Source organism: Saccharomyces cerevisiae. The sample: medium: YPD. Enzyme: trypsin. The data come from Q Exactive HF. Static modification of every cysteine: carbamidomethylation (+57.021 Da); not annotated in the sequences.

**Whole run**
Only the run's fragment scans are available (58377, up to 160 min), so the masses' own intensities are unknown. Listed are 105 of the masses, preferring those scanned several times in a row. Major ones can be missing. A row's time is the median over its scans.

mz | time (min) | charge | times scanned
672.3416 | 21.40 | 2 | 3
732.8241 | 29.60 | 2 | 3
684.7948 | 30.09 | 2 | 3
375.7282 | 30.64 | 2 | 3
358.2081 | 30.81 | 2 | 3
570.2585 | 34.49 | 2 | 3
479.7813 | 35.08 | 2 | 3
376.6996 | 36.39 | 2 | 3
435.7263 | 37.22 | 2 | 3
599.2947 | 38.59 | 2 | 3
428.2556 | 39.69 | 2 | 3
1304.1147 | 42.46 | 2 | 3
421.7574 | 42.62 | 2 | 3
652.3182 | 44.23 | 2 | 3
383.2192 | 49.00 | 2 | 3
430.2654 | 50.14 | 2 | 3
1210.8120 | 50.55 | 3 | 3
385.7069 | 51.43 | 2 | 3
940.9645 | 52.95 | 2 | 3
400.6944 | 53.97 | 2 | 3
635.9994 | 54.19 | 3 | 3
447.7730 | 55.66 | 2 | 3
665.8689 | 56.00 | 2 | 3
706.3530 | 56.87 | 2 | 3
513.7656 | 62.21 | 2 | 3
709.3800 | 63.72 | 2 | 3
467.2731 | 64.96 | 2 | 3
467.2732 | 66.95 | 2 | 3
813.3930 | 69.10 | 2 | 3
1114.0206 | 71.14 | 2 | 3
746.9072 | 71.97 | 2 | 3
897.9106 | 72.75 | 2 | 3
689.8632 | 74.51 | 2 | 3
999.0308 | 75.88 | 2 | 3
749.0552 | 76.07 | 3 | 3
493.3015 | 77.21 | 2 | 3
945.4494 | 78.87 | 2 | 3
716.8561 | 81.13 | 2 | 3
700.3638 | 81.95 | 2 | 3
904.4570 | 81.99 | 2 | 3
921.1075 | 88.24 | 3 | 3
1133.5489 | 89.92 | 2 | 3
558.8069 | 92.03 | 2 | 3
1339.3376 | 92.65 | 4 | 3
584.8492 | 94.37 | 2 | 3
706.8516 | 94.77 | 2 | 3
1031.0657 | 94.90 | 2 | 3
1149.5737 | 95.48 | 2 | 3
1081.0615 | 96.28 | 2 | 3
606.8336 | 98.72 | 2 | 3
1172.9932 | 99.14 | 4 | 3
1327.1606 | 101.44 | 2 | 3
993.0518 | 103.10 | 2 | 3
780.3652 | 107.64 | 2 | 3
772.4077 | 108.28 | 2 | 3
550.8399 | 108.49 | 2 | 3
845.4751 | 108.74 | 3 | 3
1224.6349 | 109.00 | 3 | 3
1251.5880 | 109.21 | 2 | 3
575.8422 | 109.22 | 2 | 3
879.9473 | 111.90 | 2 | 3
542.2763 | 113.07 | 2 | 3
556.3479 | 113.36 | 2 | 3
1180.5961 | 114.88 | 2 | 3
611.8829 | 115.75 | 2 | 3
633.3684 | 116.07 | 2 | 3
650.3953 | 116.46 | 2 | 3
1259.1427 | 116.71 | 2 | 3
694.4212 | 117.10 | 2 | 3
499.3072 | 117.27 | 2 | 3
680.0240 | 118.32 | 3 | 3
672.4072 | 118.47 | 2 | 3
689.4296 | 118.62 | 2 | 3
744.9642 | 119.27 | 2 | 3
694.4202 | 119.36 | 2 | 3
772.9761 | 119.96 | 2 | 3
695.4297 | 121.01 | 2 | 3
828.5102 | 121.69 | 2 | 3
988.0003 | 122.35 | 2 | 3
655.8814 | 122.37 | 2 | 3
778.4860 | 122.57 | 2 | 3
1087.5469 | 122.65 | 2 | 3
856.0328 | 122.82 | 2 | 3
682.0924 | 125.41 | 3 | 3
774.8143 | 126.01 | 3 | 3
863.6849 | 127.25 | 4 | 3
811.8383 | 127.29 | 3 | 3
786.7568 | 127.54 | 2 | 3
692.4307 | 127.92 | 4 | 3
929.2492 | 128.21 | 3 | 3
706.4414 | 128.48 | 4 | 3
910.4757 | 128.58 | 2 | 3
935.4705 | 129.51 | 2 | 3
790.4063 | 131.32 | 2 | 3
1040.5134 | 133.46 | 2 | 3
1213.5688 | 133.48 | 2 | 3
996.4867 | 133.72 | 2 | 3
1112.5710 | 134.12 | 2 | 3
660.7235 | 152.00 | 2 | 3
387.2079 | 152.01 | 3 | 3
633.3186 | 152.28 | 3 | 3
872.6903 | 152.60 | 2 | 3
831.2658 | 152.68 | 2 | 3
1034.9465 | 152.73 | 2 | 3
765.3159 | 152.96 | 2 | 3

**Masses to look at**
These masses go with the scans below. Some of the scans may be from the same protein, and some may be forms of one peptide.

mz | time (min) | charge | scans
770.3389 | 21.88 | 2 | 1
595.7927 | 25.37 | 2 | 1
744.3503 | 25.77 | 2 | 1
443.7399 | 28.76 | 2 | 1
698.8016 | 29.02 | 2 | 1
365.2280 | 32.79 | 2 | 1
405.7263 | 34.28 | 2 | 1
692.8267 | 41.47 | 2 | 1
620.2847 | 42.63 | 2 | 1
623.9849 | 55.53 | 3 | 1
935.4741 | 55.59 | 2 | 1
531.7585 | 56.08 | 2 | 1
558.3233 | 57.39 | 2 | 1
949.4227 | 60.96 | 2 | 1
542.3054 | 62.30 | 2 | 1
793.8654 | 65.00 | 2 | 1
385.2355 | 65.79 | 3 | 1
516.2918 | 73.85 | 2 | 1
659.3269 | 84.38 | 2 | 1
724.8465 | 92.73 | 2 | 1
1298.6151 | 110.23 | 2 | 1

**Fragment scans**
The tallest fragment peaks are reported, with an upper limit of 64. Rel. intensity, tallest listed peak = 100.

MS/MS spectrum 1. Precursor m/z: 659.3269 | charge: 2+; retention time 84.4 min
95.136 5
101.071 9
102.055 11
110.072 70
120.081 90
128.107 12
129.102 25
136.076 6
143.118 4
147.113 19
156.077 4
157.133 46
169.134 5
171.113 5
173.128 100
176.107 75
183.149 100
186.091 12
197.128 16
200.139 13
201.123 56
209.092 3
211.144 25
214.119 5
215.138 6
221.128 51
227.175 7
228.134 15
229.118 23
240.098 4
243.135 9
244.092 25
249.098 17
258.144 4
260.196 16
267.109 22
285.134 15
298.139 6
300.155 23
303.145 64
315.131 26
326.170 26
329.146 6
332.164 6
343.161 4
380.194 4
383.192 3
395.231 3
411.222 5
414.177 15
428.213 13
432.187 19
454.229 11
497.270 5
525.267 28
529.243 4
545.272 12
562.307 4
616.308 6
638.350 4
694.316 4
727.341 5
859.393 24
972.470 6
Peak identities: [(101.071, "Q immonium"), (102.055, "E immonium"), (110.072, "H immonium"), (120.081, "F immonium"), (221.128, "a2"), (285.134, "y2-18"), (303.145, "y2"), (315.131, "int DQA"), (326.170, "int PID"), (380.194, "int IEH"), (414.177, "y3-18"), (428.213, "int IDQA"), (432.187, "y3"), (454.229, "int PIDQ"), (525.267, "int PIDQA"), (545.272, "y4"), (616.308, "y5"), (638.350, "int PIDQAI"), (727.341, "y6-17"), (859.393, "y7"), (972.470, "y8")]
ID: FTPIDQAIEHF
Estimated confidence: 95%
Also possible: none found
From: 3,4-dihydroxy-2-butanone 4-phosphate synthase (RIB3, Q99258)

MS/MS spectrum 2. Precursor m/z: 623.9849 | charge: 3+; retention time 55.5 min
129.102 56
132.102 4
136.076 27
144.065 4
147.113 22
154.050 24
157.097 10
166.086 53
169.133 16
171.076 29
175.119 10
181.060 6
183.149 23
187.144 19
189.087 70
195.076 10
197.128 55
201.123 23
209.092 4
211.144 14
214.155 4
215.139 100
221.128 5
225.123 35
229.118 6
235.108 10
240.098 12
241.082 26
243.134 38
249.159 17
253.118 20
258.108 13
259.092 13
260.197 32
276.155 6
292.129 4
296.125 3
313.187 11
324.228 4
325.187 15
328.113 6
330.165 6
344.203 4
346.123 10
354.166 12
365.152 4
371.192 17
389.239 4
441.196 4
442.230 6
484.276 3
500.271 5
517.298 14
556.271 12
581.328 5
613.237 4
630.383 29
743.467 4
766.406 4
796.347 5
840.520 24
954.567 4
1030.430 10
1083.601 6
Peak identities: [(129.102, "y1-18"), (147.113, "y1"), (189.087, "a2"), (260.197, "y2"), (313.187, "int PSK"), (324.228, "int PIL"), (325.187, "int NPI"), (328.113, "b3-18"), (346.123, "b3"), (371.192, "int LQE"), (389.239, "y3"), (442.230, "int EPSK"), (484.276, "int ILQE"), (500.271, "y4-17"), (517.298, "y4"), (556.271, "int PSKEN"), (581.328, "int PILQE"), (630.383, "y5"), (743.467, "y6"), (840.520, "y7"), (954.567, "y8"), (1030.430, "b9"), (1083.601, "y9")]
ID: SEEEPSKENPILQELK
Estimated confidence: 99%
Also possible: none found
From: Ubiquitin-binding protein CUE5 (CUE5, Q08412)

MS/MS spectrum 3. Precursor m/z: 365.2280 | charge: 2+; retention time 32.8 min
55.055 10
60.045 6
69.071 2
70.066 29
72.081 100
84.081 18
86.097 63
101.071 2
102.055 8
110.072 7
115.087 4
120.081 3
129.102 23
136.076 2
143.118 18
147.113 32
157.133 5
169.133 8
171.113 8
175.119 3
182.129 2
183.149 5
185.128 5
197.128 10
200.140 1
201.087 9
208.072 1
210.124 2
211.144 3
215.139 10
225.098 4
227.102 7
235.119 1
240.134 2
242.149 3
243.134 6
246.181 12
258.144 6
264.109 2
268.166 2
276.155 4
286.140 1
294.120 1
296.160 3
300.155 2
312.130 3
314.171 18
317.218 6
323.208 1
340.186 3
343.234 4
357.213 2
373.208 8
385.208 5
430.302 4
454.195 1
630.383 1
Peak identities: [(72.081, "V immonium"), (84.081, "K-17 immonium"), (86.097, "L/I immonium"), (102.055, "E immonium"), (129.102, "y1-18"), (143.118, "a2"), (147.113, "y1"), (157.133, "int LA-28"), (171.113, "b2"), (185.128, "int LA"), (201.087, "int AE"), (215.139, "int EL-28"), (243.134, "int EL"), (246.181, "y2"), (296.160, "int AEL-18"), (300.155, "b3"), (314.171, "int AEL"), (317.218, "y3"), (385.208, "int AELA"), (430.302, "y4"), (630.383, "y6")]
ID: VAELAVK
Estimated confidence: 99%
Also possible: none found
From: Phosphoribosylaminoimidazole-succinocarboxamide synthase (ADE1, P27616)

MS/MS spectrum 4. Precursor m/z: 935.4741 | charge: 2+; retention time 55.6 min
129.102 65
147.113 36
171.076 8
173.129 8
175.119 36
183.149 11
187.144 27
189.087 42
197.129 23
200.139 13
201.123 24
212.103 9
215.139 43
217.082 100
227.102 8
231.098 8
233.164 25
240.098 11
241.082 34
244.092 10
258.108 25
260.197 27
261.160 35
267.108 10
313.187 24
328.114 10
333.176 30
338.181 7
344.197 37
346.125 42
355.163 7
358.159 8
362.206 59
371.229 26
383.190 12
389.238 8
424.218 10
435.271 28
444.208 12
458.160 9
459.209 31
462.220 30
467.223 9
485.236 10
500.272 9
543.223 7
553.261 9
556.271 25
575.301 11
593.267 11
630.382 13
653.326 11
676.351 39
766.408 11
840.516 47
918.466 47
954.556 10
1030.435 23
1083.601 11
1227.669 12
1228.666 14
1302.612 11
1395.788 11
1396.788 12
Same neutral mass as scan 2, at another charge and at about the same time. Recurring here: that scan's b9, y1, y2, y3, y5, y7, y8 and y9.
Peak identities: [(129.102, "y1-18"), (147.113, "y1"), (189.087, "a2"), (217.082, "b2"), (260.197, "y2"), (313.187, "int PSK"), (328.114, "b3-18"), (346.125, "b3"), (371.229, "y3-18"), (389.238, "y3"), (500.272, "y4-17"), (556.271, "int PSKEN"), (630.382, "y5"), (653.326, "int PSKENP"), (840.516, "y7"), (954.556, "y8"), (1030.435, "b9"), (1083.601, "y9"), (1395.788, "y12"), (1396.788, "y12 13C")]
ID: SEEEPSKENPILQELK
Estimated confidence: 99%
Also possible: none found
From: Ubiquitin-binding protein CUE5 (CUE5, Q08412)

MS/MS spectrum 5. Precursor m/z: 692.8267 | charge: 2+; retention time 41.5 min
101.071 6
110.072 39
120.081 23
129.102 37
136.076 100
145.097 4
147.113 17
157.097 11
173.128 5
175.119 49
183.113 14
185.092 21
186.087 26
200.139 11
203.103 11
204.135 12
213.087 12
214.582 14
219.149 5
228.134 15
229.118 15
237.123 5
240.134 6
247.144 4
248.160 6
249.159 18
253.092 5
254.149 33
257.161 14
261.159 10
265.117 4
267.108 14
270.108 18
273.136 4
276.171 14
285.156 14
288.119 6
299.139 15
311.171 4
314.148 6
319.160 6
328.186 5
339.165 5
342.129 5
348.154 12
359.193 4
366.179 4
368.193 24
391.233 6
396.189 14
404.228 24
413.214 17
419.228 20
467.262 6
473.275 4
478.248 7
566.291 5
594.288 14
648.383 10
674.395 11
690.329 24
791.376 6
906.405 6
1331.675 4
Peak identities: [(129.102, "y1-18"), (136.076, "Y immonium"), (147.113, "y1"), (185.092, "b2-18"), (203.103, "b2"), (248.160, "y2"), (348.154, "b3-18"), (359.193, "y3-18"), (396.189, "y7^2"), (478.248, "y4"), (690.329, "y6"), (791.376, "y7"), (906.405, "y8")]
ID: TTYIDTPDTETK
Estimated confidence: 99%
Also possible: none found
From: Ubiquitin-binding protein CUE5 (CUE5, Q08412)

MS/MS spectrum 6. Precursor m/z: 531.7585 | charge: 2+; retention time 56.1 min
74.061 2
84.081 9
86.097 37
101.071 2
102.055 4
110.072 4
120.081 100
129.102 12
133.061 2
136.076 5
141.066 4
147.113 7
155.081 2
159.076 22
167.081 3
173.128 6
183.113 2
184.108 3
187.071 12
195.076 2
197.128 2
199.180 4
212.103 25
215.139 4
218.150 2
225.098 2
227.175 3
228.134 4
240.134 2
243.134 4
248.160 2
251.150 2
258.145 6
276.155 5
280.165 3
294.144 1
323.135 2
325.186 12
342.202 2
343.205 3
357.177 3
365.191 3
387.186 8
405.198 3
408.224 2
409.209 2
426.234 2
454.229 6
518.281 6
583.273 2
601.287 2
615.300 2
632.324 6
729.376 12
Peak identities: [(84.081, "K-17 immonium"), (86.097, "L/I immonium"), (102.055, "E immonium"), (120.081, "F immonium"), (129.102, "y1-18"), (147.113, "y1"), (159.076, "a2"), (184.108, "int PN-28"), (187.071, "b2"), (212.103, "int PN"), (215.139, "int LE-28"), (228.134, "int NL"), (243.134, "int LE"), (258.145, "y2-18"), (276.155, "y2"), (325.186, "int PNL"), (357.177, "int NLE"), (365.191, "y6^2"), (387.186, "y3-18"), (405.198, "y3"), (454.229, "int PNLE"), (518.281, "y4"), (583.273, "int PNLEE"), (615.300, "y5-17"), (632.324, "y5"), (729.376, "y6")]
ID: DAFPNLEEK
Estimated confidence: 99%
Also possible: none found
From: Ubiquitin-binding protein CUE5 (CUE5, Q08412)

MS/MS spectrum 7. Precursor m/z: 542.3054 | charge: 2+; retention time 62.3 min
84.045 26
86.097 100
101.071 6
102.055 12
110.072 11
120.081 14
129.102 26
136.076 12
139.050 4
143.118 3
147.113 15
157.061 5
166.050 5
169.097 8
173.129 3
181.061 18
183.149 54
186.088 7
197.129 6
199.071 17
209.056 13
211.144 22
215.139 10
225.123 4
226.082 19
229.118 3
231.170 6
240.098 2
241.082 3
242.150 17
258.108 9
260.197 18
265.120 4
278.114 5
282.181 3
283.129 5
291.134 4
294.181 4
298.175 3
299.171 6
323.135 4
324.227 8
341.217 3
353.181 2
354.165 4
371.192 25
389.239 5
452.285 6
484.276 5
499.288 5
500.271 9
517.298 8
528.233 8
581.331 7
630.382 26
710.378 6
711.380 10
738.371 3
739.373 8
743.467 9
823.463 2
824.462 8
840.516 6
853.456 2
Against scan 2, the neutral mass is about 786.34 Da lighter. Recurring here: scan 2's y1, y2, y3, y4, y5, y6 and y7.
Peak identities: [(84.045, "E-18 immonium"), (86.097, "L/I immonium"), (101.071, "Q immonium"), (102.055, "a1"), (129.102, "y1-18"), (147.113, "y1"), (226.082, "b2-18"), (260.197, "y2"), (323.135, "b3-18"), (324.227, "int PIL"), (353.181, "int LQE-18"), (371.192, "int LQE"), (389.239, "y3"), (452.285, "int PILQ"), (484.276, "int ILQE"), (499.288, "y4-18"), (500.271, "y4-17"), (517.298, "y4"), (581.331, "int PILQE"), (630.382, "y5"), (743.467, "y6"), (840.516, "y7")]
ID: ENPILQELK
Estimated confidence: 99%
Also possible: none found
From: Ubiquitin-binding protein CUE5 (CUE5, Q08412)

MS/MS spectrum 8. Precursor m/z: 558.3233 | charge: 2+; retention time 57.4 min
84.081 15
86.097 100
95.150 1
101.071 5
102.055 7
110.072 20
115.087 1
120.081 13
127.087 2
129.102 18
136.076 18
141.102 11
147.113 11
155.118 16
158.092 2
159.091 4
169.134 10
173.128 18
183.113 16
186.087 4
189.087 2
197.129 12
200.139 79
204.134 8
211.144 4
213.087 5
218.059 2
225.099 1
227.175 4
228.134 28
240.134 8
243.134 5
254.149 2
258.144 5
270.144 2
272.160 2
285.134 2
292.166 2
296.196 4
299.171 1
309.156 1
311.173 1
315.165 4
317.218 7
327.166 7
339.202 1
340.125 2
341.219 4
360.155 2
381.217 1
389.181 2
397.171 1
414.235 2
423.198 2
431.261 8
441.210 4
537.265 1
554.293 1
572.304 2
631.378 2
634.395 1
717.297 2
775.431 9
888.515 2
Peak identities: [(84.081, "K-17 immonium"), (86.097, "L/I immonium"), (129.102, "y1-18"), (147.113, "y1"), (200.139, "a2"), (204.134, "y2"), (227.175, "int II"), (228.134, "b2"), (240.134, "int IGS-18"), (258.144, "int IGS"), (315.165, "int SIN"), (317.218, "y3"), (341.219, "b3"), (381.217, "b4-17"), (414.235, "y4-17"), (431.261, "y4"), (554.293, "b6-18"), (572.304, "b6"), (631.378, "y6"), (775.431, "y8"), (888.515, "y9")]
ID: NIIGSSINIGK
Estimated confidence: 99%
Also possible: none found
From: Alpha-1,2-mannosyltransferase MNN5 (MNN5, P46982)

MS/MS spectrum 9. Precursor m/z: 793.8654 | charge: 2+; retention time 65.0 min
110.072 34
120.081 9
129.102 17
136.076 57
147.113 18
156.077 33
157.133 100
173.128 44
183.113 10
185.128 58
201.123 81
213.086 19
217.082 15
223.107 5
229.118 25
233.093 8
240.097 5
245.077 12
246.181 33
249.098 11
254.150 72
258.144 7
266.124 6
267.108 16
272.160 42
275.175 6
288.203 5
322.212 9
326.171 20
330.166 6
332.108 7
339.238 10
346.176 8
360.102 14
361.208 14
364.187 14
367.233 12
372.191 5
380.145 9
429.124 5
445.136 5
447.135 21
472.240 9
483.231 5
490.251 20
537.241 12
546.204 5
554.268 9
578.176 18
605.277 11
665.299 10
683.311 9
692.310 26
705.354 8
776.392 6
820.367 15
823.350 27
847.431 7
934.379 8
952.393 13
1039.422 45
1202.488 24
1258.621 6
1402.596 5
Peak identities: no ion series assigned
ID: unknown

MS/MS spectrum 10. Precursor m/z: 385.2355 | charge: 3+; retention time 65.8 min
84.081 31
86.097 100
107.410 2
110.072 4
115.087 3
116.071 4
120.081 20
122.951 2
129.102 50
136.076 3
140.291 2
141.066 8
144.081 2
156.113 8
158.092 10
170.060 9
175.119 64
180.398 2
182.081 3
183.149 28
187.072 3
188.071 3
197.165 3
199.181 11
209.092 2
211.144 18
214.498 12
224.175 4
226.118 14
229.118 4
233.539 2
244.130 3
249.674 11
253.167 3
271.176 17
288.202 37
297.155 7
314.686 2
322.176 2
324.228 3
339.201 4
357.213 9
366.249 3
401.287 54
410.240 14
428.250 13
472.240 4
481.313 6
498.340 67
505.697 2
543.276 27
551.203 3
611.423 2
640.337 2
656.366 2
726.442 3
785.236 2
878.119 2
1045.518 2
Peak identities: [(84.081, "K-17 immonium"), (86.097, "L/I immonium"), (158.092, "y1-17"), (175.119, "y1"), (183.149, "int LP-28"), (187.072, "b2"), (211.144, "int LP"), (229.118, "int LD"), (244.130, "int DK"), (249.674, "y4^2"), (271.176, "y2-17"), (288.202, "y2"), (297.155, "b3-18"), (324.228, "int LPL"), (357.213, "int DKL"), (401.287, "y3"), (410.240, "b4-18"), (428.250, "b4"), (472.240, "int DKLD"), (481.313, "y4-17"), (498.340, "y4"), (543.276, "b5"), (611.423, "y5"), (656.366, "b6")]
ID: ADKLDLPLLR
Estimated confidence: 99%
Also possible: none found
From: 3,4-dihydroxy-2-butanone 4-phosphate synthase (RIB3, Q99258)

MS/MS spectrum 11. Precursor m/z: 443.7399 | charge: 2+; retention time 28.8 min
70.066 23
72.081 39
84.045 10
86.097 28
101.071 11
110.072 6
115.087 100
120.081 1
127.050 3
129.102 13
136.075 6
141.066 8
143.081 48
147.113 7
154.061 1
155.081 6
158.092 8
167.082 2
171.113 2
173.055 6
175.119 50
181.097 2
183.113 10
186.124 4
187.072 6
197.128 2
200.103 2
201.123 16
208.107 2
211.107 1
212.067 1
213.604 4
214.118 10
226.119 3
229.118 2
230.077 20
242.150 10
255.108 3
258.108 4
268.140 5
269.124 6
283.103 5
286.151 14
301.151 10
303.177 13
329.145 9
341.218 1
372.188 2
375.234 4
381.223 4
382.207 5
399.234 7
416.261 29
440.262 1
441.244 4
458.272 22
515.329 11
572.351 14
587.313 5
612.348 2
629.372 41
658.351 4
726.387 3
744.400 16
Peak identities: [(72.081, "V immonium"), (84.045, "Q-17 immonium"), (86.097, "L/I immonium"), (101.071, "Q immonium"), (115.087, "a2"), (143.081, "b2"), (158.092, "y1-17"), (173.055, "int DG"), (175.119, "y1"), (187.072, "int AD"), (214.118, "int GGV"), (230.077, "int DGG"), (242.150, "int LQ"), (258.108, "b3"), (286.151, "y2-17"), (303.177, "y2"), (329.145, "int DGGV"), (341.218, "int VLQ"), (399.234, "y3-17"), (416.261, "y3"), (515.329, "y4"), (572.351, "y5"), (612.348, "y6-17"), (629.372, "y6"), (726.387, "y7-18"), (744.400, "y7")]
ID: AADGGVLQR
Estimated confidence: 99%
Also possible: none found
From: 3,4-dihydroxy-2-butanone 4-phosphate synthase (RIB3, Q99258)

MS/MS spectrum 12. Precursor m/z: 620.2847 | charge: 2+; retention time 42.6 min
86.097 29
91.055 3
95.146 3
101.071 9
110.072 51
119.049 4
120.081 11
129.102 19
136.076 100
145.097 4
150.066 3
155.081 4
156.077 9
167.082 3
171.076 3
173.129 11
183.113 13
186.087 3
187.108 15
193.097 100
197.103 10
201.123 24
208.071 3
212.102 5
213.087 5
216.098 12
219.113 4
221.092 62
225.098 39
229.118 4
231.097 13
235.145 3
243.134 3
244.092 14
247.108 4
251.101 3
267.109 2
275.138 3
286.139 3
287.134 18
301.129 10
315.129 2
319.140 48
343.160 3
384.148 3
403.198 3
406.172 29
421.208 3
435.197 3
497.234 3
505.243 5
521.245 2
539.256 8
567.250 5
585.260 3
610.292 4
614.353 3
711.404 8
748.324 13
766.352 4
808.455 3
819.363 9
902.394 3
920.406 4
Peak identities: [(110.072, "H immonium"), (136.076, "Y immonium"), (173.129, "int VT-28"), (183.113, "int VT-18"), (186.087, "int AGG"), (187.108, "int VS"), (193.097, "a2"), (197.103, "int SH-28"), (201.123, "int VT"), (221.092, "b2"), (225.098, "int SH"), (229.118, "int EV"), (244.092, "int GGE"), (286.139, "int GEV"), (287.134, "int TAGG"), (301.129, "y2-18"), (315.129, "int AGGE"), (319.140, "y2"), (343.160, "int GGEV"), (403.198, "b4-18"), (406.172, "y3"), (421.208, "b4"), (505.243, "y4"), (748.324, "y7"), (819.363, "y8"), (902.394, "y9-18"), (920.406, "y9")]
ID: GYVTAGGEVSHY
Estimated confidence: 99%
Also possible: none found
From: Methionine aminopeptidase 2 (MAP2, P38174)

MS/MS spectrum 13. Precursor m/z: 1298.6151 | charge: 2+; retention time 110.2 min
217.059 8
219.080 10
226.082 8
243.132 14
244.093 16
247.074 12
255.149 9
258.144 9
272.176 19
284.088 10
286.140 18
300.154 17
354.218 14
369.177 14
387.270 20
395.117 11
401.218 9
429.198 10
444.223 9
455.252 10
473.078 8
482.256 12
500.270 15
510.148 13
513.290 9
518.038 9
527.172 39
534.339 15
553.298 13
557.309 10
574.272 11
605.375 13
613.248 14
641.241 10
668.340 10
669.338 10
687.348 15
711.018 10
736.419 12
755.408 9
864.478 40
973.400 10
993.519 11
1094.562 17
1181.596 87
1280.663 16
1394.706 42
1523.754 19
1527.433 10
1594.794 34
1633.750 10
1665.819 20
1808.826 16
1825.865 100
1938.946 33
Peak identities: [(226.082, "b2-18"), (244.093, "b2"), (286.140, "int GDL"), (387.270, "y3"), (527.172, "b5-18"), (534.339, "y4"), (605.375, "y5"), (641.241, "b6-17"), (736.419, "y6"), (864.478, "y7"), (993.519, "y8"), (1094.562, "y9"), (1181.596, "y10"), (1280.663, "y11"), (1394.706, "y12"), (1523.754, "y13"), (1594.794, "y14"), (1665.819, "y15"), (1808.826, "y16-17"), (1825.865, "y16"), (1938.946, "y17")]
ID: ENEGDLICAAENVSTEQMAFLVR
Estimated confidence: 90%
Also possible: none found
From: 3,4-dihydroxy-2-butanone 4-phosphate synthase (RIB3, Q99258)

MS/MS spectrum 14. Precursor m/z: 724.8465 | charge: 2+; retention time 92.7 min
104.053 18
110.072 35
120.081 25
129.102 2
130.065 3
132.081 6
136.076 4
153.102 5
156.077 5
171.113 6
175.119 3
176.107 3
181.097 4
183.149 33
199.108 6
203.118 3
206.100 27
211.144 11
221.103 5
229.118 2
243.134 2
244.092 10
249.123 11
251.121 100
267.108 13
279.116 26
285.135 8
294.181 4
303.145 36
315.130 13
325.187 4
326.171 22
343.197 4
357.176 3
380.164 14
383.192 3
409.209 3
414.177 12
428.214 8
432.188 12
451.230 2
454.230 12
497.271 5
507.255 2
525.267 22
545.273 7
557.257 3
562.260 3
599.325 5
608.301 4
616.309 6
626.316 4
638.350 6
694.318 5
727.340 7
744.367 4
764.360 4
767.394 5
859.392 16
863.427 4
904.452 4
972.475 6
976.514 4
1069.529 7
Relative to scan 1, this peptide measures about 131.04 Da heavier. Shared peaks include scan 1's y2, y3, y4, y5, y7 and y8.
Peak identities: [(104.053, "M immonium"), (110.072, "H immonium"), (120.081, "F immonium"), (171.113, "int TP-28"), (181.097, "int TP-18"), (183.149, "int PI-28"), (199.108, "int TP"), (211.144, "int PI"), (229.118, "int ID"), (243.134, "int IE"), (244.092, "int DQ"), (249.123, "int FT"), (251.121, "a2"), (267.108, "int EH"), (279.116, "b2"), (285.135, "y2-18"), (303.145, "y2"), (315.130, "int DQA"), (326.171, "int PID"), (357.176, "int IDQ"), (380.164, "b3"), (414.177, "y3-18"), (428.214, "int IDQA"), (432.188, "y3"), (451.230, "int AIEH"), (454.230, "int PIDQ"), (525.267, "int PIDQA"), (545.273, "y4"), (616.309, "y5"), (638.350, "int PIDQAI"), (727.340, "y6-17"), (744.367, "y6"), (859.392, "y7"), (972.475, "y8"), (1069.529, "y9")]
ID: MFTPIDQAIEHF
Estimated confidence: 99%
Also possible: none found
From: 3,4-dihydroxy-2-butanone 4-phosphate synthase (RIB3, Q99258)

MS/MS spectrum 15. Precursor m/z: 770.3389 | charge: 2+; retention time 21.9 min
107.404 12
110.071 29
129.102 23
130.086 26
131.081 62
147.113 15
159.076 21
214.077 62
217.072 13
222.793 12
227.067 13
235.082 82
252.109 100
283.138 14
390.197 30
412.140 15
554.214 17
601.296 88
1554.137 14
Peak identities: [(110.071, "H immonium"), (129.102, "y1-18"), (130.086, "y1-17"), (147.113, "y1"), (235.082, "b2-17"), (252.109, "b2"), (283.138, "int PNA"), (390.197, "y4"), (412.140, "b3"), (554.214, "b5"), (601.296, "y6")]
ID: NHCAAHFTPNAGDK
Estimated confidence: 90%
Also possible: none found
From: Methionine aminopeptidase 2 (MAP2, P38174)

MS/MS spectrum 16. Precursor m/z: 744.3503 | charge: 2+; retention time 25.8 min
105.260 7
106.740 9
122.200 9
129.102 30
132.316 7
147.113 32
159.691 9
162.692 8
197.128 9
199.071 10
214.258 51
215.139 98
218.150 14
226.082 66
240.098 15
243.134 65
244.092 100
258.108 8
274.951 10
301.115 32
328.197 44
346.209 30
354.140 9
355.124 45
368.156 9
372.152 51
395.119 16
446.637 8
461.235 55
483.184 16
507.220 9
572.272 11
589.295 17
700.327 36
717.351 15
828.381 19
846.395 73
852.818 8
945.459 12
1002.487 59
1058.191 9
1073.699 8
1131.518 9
Peak identities: [(129.102, "y1-18"), (147.113, "y1"), (215.139, "a2"), (218.150, "y2"), (226.082, "int EN-18"), (240.098, "int EQ-18"), (243.134, "b2"), (244.092, "int EN"), (258.108, "int EQ"), (301.115, "int NEG"), (328.197, "y3-18"), (346.209, "y3"), (372.152, "int QQD"), (461.235, "y4"), (572.272, "y5-17"), (589.295, "y5"), (700.327, "y6-17"), (717.351, "y6"), (828.381, "y7-18"), (846.395, "y7"), (945.459, "y8"), (1002.487, "y9"), (1131.518, "y10")]
ID: LENEGVEQQDQAK
Estimated confidence: 99%
Also possible: none found
From: Methionine aminopeptidase 2 (MAP2, P38174)

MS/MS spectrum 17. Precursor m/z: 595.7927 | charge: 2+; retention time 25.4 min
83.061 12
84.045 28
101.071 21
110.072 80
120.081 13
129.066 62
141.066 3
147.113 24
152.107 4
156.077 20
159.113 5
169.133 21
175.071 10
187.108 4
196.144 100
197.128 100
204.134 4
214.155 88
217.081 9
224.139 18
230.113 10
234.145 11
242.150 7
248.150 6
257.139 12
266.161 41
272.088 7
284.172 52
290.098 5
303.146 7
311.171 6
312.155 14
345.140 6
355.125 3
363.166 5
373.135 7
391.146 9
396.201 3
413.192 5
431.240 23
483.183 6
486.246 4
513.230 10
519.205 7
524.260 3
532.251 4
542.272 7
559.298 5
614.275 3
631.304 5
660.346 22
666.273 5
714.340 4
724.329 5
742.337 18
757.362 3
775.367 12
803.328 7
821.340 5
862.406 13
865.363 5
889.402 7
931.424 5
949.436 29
Peak identities: [(84.045, "Q-17 immonium"), (101.071, "a1"), (110.072, "H immonium"), (120.081, "F immonium"), (147.113, "y1"), (175.071, "int SS"), (214.155, "a2"), (217.081, "int DT"), (224.139, "b2-18"), (230.113, "int TQ"), (242.150, "b2"), (266.161, "y2-18"), (272.088, "int SSD-18"), (284.172, "y2"), (290.098, "int SSD"), (311.171, "b3-18"), (312.155, "b3-17"), (345.140, "int DTQ"), (391.146, "int SSDT"), (413.192, "int QFH"), (431.240, "y3"), (513.230, "b5-18"), (542.272, "y4-17"), (559.298, "y4"), (614.275, "b6-18"), (660.346, "y5"), (742.337, "b7-18"), (757.362, "y6-18"), (775.367, "y6"), (862.406, "y7"), (889.402, "b8-18"), (931.424, "y8-18"), (949.436, "y8")]
ID: QISSDTQFHK
Estimated confidence: 99%
Also possible: none found
From: Acyl carrier protein, mitochondrial (ACP1, P32463)

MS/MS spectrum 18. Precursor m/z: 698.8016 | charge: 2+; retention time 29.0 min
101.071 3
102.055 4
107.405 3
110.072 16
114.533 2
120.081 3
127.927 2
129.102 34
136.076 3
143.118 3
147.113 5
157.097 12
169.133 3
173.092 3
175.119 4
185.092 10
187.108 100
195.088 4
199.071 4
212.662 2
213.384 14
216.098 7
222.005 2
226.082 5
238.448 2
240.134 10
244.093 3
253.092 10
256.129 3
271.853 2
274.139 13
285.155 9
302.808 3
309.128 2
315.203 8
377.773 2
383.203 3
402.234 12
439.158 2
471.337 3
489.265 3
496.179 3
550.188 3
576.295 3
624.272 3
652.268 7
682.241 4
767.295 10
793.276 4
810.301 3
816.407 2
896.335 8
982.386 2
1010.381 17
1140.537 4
Peak identities: [(101.071, "Q immonium"), (102.055, "E immonium"), (110.072, "H immonium"), (157.097, "int SP-28"), (173.092, "a2"), (185.092, "int SP"), (187.108, "y2"), (216.098, "int EN-28"), (226.082, "int EN-18"), (244.093, "int EN"), (253.092, "int HD"), (256.129, "y3-18"), (274.139, "y3"), (439.158, "int GEHD"), (496.179, "int HDEN"), (624.272, "a6"), (652.268, "b6"), (767.295, "b7"), (896.335, "b8"), (982.386, "a9"), (1010.381, "b9")]
ID: AEQGEHDENISPA
Estimated confidence: 99%
Also possible: none found
From: Phosphoribosylaminoimidazole-succinocarboxamide synthase (ADE1, P27616)

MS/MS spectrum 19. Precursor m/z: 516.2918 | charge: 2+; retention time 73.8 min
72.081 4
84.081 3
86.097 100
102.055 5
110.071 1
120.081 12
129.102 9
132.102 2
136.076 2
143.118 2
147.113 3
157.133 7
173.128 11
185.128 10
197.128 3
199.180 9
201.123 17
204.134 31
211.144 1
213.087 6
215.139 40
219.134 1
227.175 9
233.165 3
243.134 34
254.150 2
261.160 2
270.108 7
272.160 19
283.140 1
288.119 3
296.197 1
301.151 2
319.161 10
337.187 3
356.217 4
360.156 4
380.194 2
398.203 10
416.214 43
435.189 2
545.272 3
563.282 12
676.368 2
Peak identities: [(84.081, "K-17 immonium"), (86.097, "L/I immonium"), (102.055, "E immonium"), (120.081, "F immonium"), (129.102, "y1-18"), (147.113, "y1"), (199.180, "int LL-28"), (204.134, "y2"), (213.087, "int PD"), (215.139, "a2"), (227.175, "int LL"), (233.165, "int LF-28"), (243.134, "b2"), (261.160, "int LF"), (270.108, "int PDG"), (301.151, "y3-18"), (319.161, "y3"), (356.217, "b3"), (360.156, "int FPD"), (398.203, "y4-18"), (416.214, "y4"), (545.272, "y5-18"), (563.282, "y5"), (676.368, "y6")]
ID: IELLFPDGK
Estimated confidence: 99%
Also possible: none found
From: Methionine aminopeptidase 2 (MAP2, P38174)

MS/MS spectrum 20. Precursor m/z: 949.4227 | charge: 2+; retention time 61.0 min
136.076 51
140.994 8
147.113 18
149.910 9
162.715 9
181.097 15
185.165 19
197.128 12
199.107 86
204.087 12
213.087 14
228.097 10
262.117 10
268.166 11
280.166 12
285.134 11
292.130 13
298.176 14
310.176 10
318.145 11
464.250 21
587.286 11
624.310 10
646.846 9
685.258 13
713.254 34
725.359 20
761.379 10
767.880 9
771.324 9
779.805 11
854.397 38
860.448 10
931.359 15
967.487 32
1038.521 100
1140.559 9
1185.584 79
Peak identities: [(285.134, "int HF"), (292.130, "int FGS"), (624.310, "y6"), (685.258, "a6"), (713.254, "b6"), (725.359, "y7"), (854.397, "y8"), (931.359, "b8"), (967.487, "y9"), (1038.521, "y10"), (1185.584, "y11")]
ID: MEEGEHFAIETFGSTGR
Estimated confidence: 90%
Also possible: none found
From: Methionine aminopeptidase 2 (MAP2, P38174)

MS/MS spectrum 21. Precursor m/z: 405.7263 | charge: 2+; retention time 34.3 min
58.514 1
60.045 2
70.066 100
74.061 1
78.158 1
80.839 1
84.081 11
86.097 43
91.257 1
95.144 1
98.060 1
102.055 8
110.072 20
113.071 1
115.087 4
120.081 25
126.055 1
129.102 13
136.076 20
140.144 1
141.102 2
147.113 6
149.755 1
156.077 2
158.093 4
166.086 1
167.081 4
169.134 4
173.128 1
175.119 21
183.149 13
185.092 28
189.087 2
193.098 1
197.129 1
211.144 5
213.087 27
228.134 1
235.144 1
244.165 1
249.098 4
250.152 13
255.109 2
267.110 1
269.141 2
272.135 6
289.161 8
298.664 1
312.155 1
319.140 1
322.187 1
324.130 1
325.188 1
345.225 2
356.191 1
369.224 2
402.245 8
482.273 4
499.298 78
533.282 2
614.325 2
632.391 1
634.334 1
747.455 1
Peak identities: [(70.066, "P immonium"), (86.097, "L/I immonium"), (158.093, "y1-17"), (169.134, "a2"), (175.119, "y1"), (183.149, "int PI-28"), (185.092, "int PD-28"), (197.129, "b2"), (211.144, "int PI"), (213.087, "int PD"), (228.134, "int IN"), (250.152, "y4^2"), (272.135, "y2-17"), (289.161, "y2"), (298.664, "y5-18^2"), (312.155, "b3"), (325.188, "int PIN"), (356.191, "y6^2"), (402.245, "y3"), (482.273, "y4-17"), (499.298, "y4"), (614.325, "y5")]
ID: VPDPINR
Estimated confidence: 99%
Also possible: none found
From: Antiviral helicase SKI2 (SKI2, P35207)

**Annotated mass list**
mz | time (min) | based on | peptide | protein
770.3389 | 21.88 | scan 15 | NHCAAHFTPNAGDK | MAP2
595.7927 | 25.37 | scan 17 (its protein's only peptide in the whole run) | QISSDTQFHK | ACP1 (rests on one peptide)
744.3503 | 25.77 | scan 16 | LENEGVEQQDQAK | MAP2
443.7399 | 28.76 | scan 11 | AADGGVLQR | RIB3
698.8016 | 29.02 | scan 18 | AEQGEHDENISPA | ADE1
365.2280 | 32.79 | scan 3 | VAELAVK | ADE1
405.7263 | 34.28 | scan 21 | VPDPINR | SKI2
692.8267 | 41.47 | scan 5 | TTYIDTPDTETK | CUE5
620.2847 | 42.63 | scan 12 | GYVTAGGEVSHY | MAP2
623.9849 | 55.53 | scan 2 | SEEEPSKENPILQELK | CUE5
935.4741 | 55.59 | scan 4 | SEEEPSKENPILQELK | CUE5
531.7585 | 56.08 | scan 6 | DAFPNLEEK | CUE5
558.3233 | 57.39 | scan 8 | NIIGSSINIGK | MNN5
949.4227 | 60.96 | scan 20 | MEEGEHFAIETFGSTGR | MAP2
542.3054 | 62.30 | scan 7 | ENPILQELK | CUE5
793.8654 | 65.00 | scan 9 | unassigned | -
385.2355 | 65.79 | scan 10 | ADKLDLPLLR | RIB3
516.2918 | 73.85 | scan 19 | IELLFPDGK | MAP2
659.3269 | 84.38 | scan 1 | FTPIDQAIEHF | RIB3
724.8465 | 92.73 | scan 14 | MFTPIDQAIEHF | RIB3
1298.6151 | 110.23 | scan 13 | ENEGDLICAAENVSTEQMAFLVR | RIB3

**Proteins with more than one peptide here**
- Scans 1, 10, 11, 13 and 14: 5 peptides of 3,4-dihydroxy-2-butanone 4-phosphate synthase (RIB3, Q99258). These scans cover residues 1-12, 27-49, 64-73 and 137-145 of its 208 residues.
- Scans 2, 4, 5, 6 and 7: 4 peptides of Ubiquitin-binding protein CUE5 (CUE5, Q08412). These scans cover residues 91-115 and 359-370 of its 411 residues.
- Scans 3 and 18: 2 peptides of Phosphoribosylaminoimidazole-succinocarboxamide synthase (ADE1, P27616). These scans cover residues 165-177 and 191-197 of its 306 residues.
- Scans 12, 15, 16, 19 and 20: 5 peptides of Methionine aminopeptidase 2 (MAP2, P38174). These scans cover residues 19-31, 58-66, 169-182 and 298-326 of its 421 residues.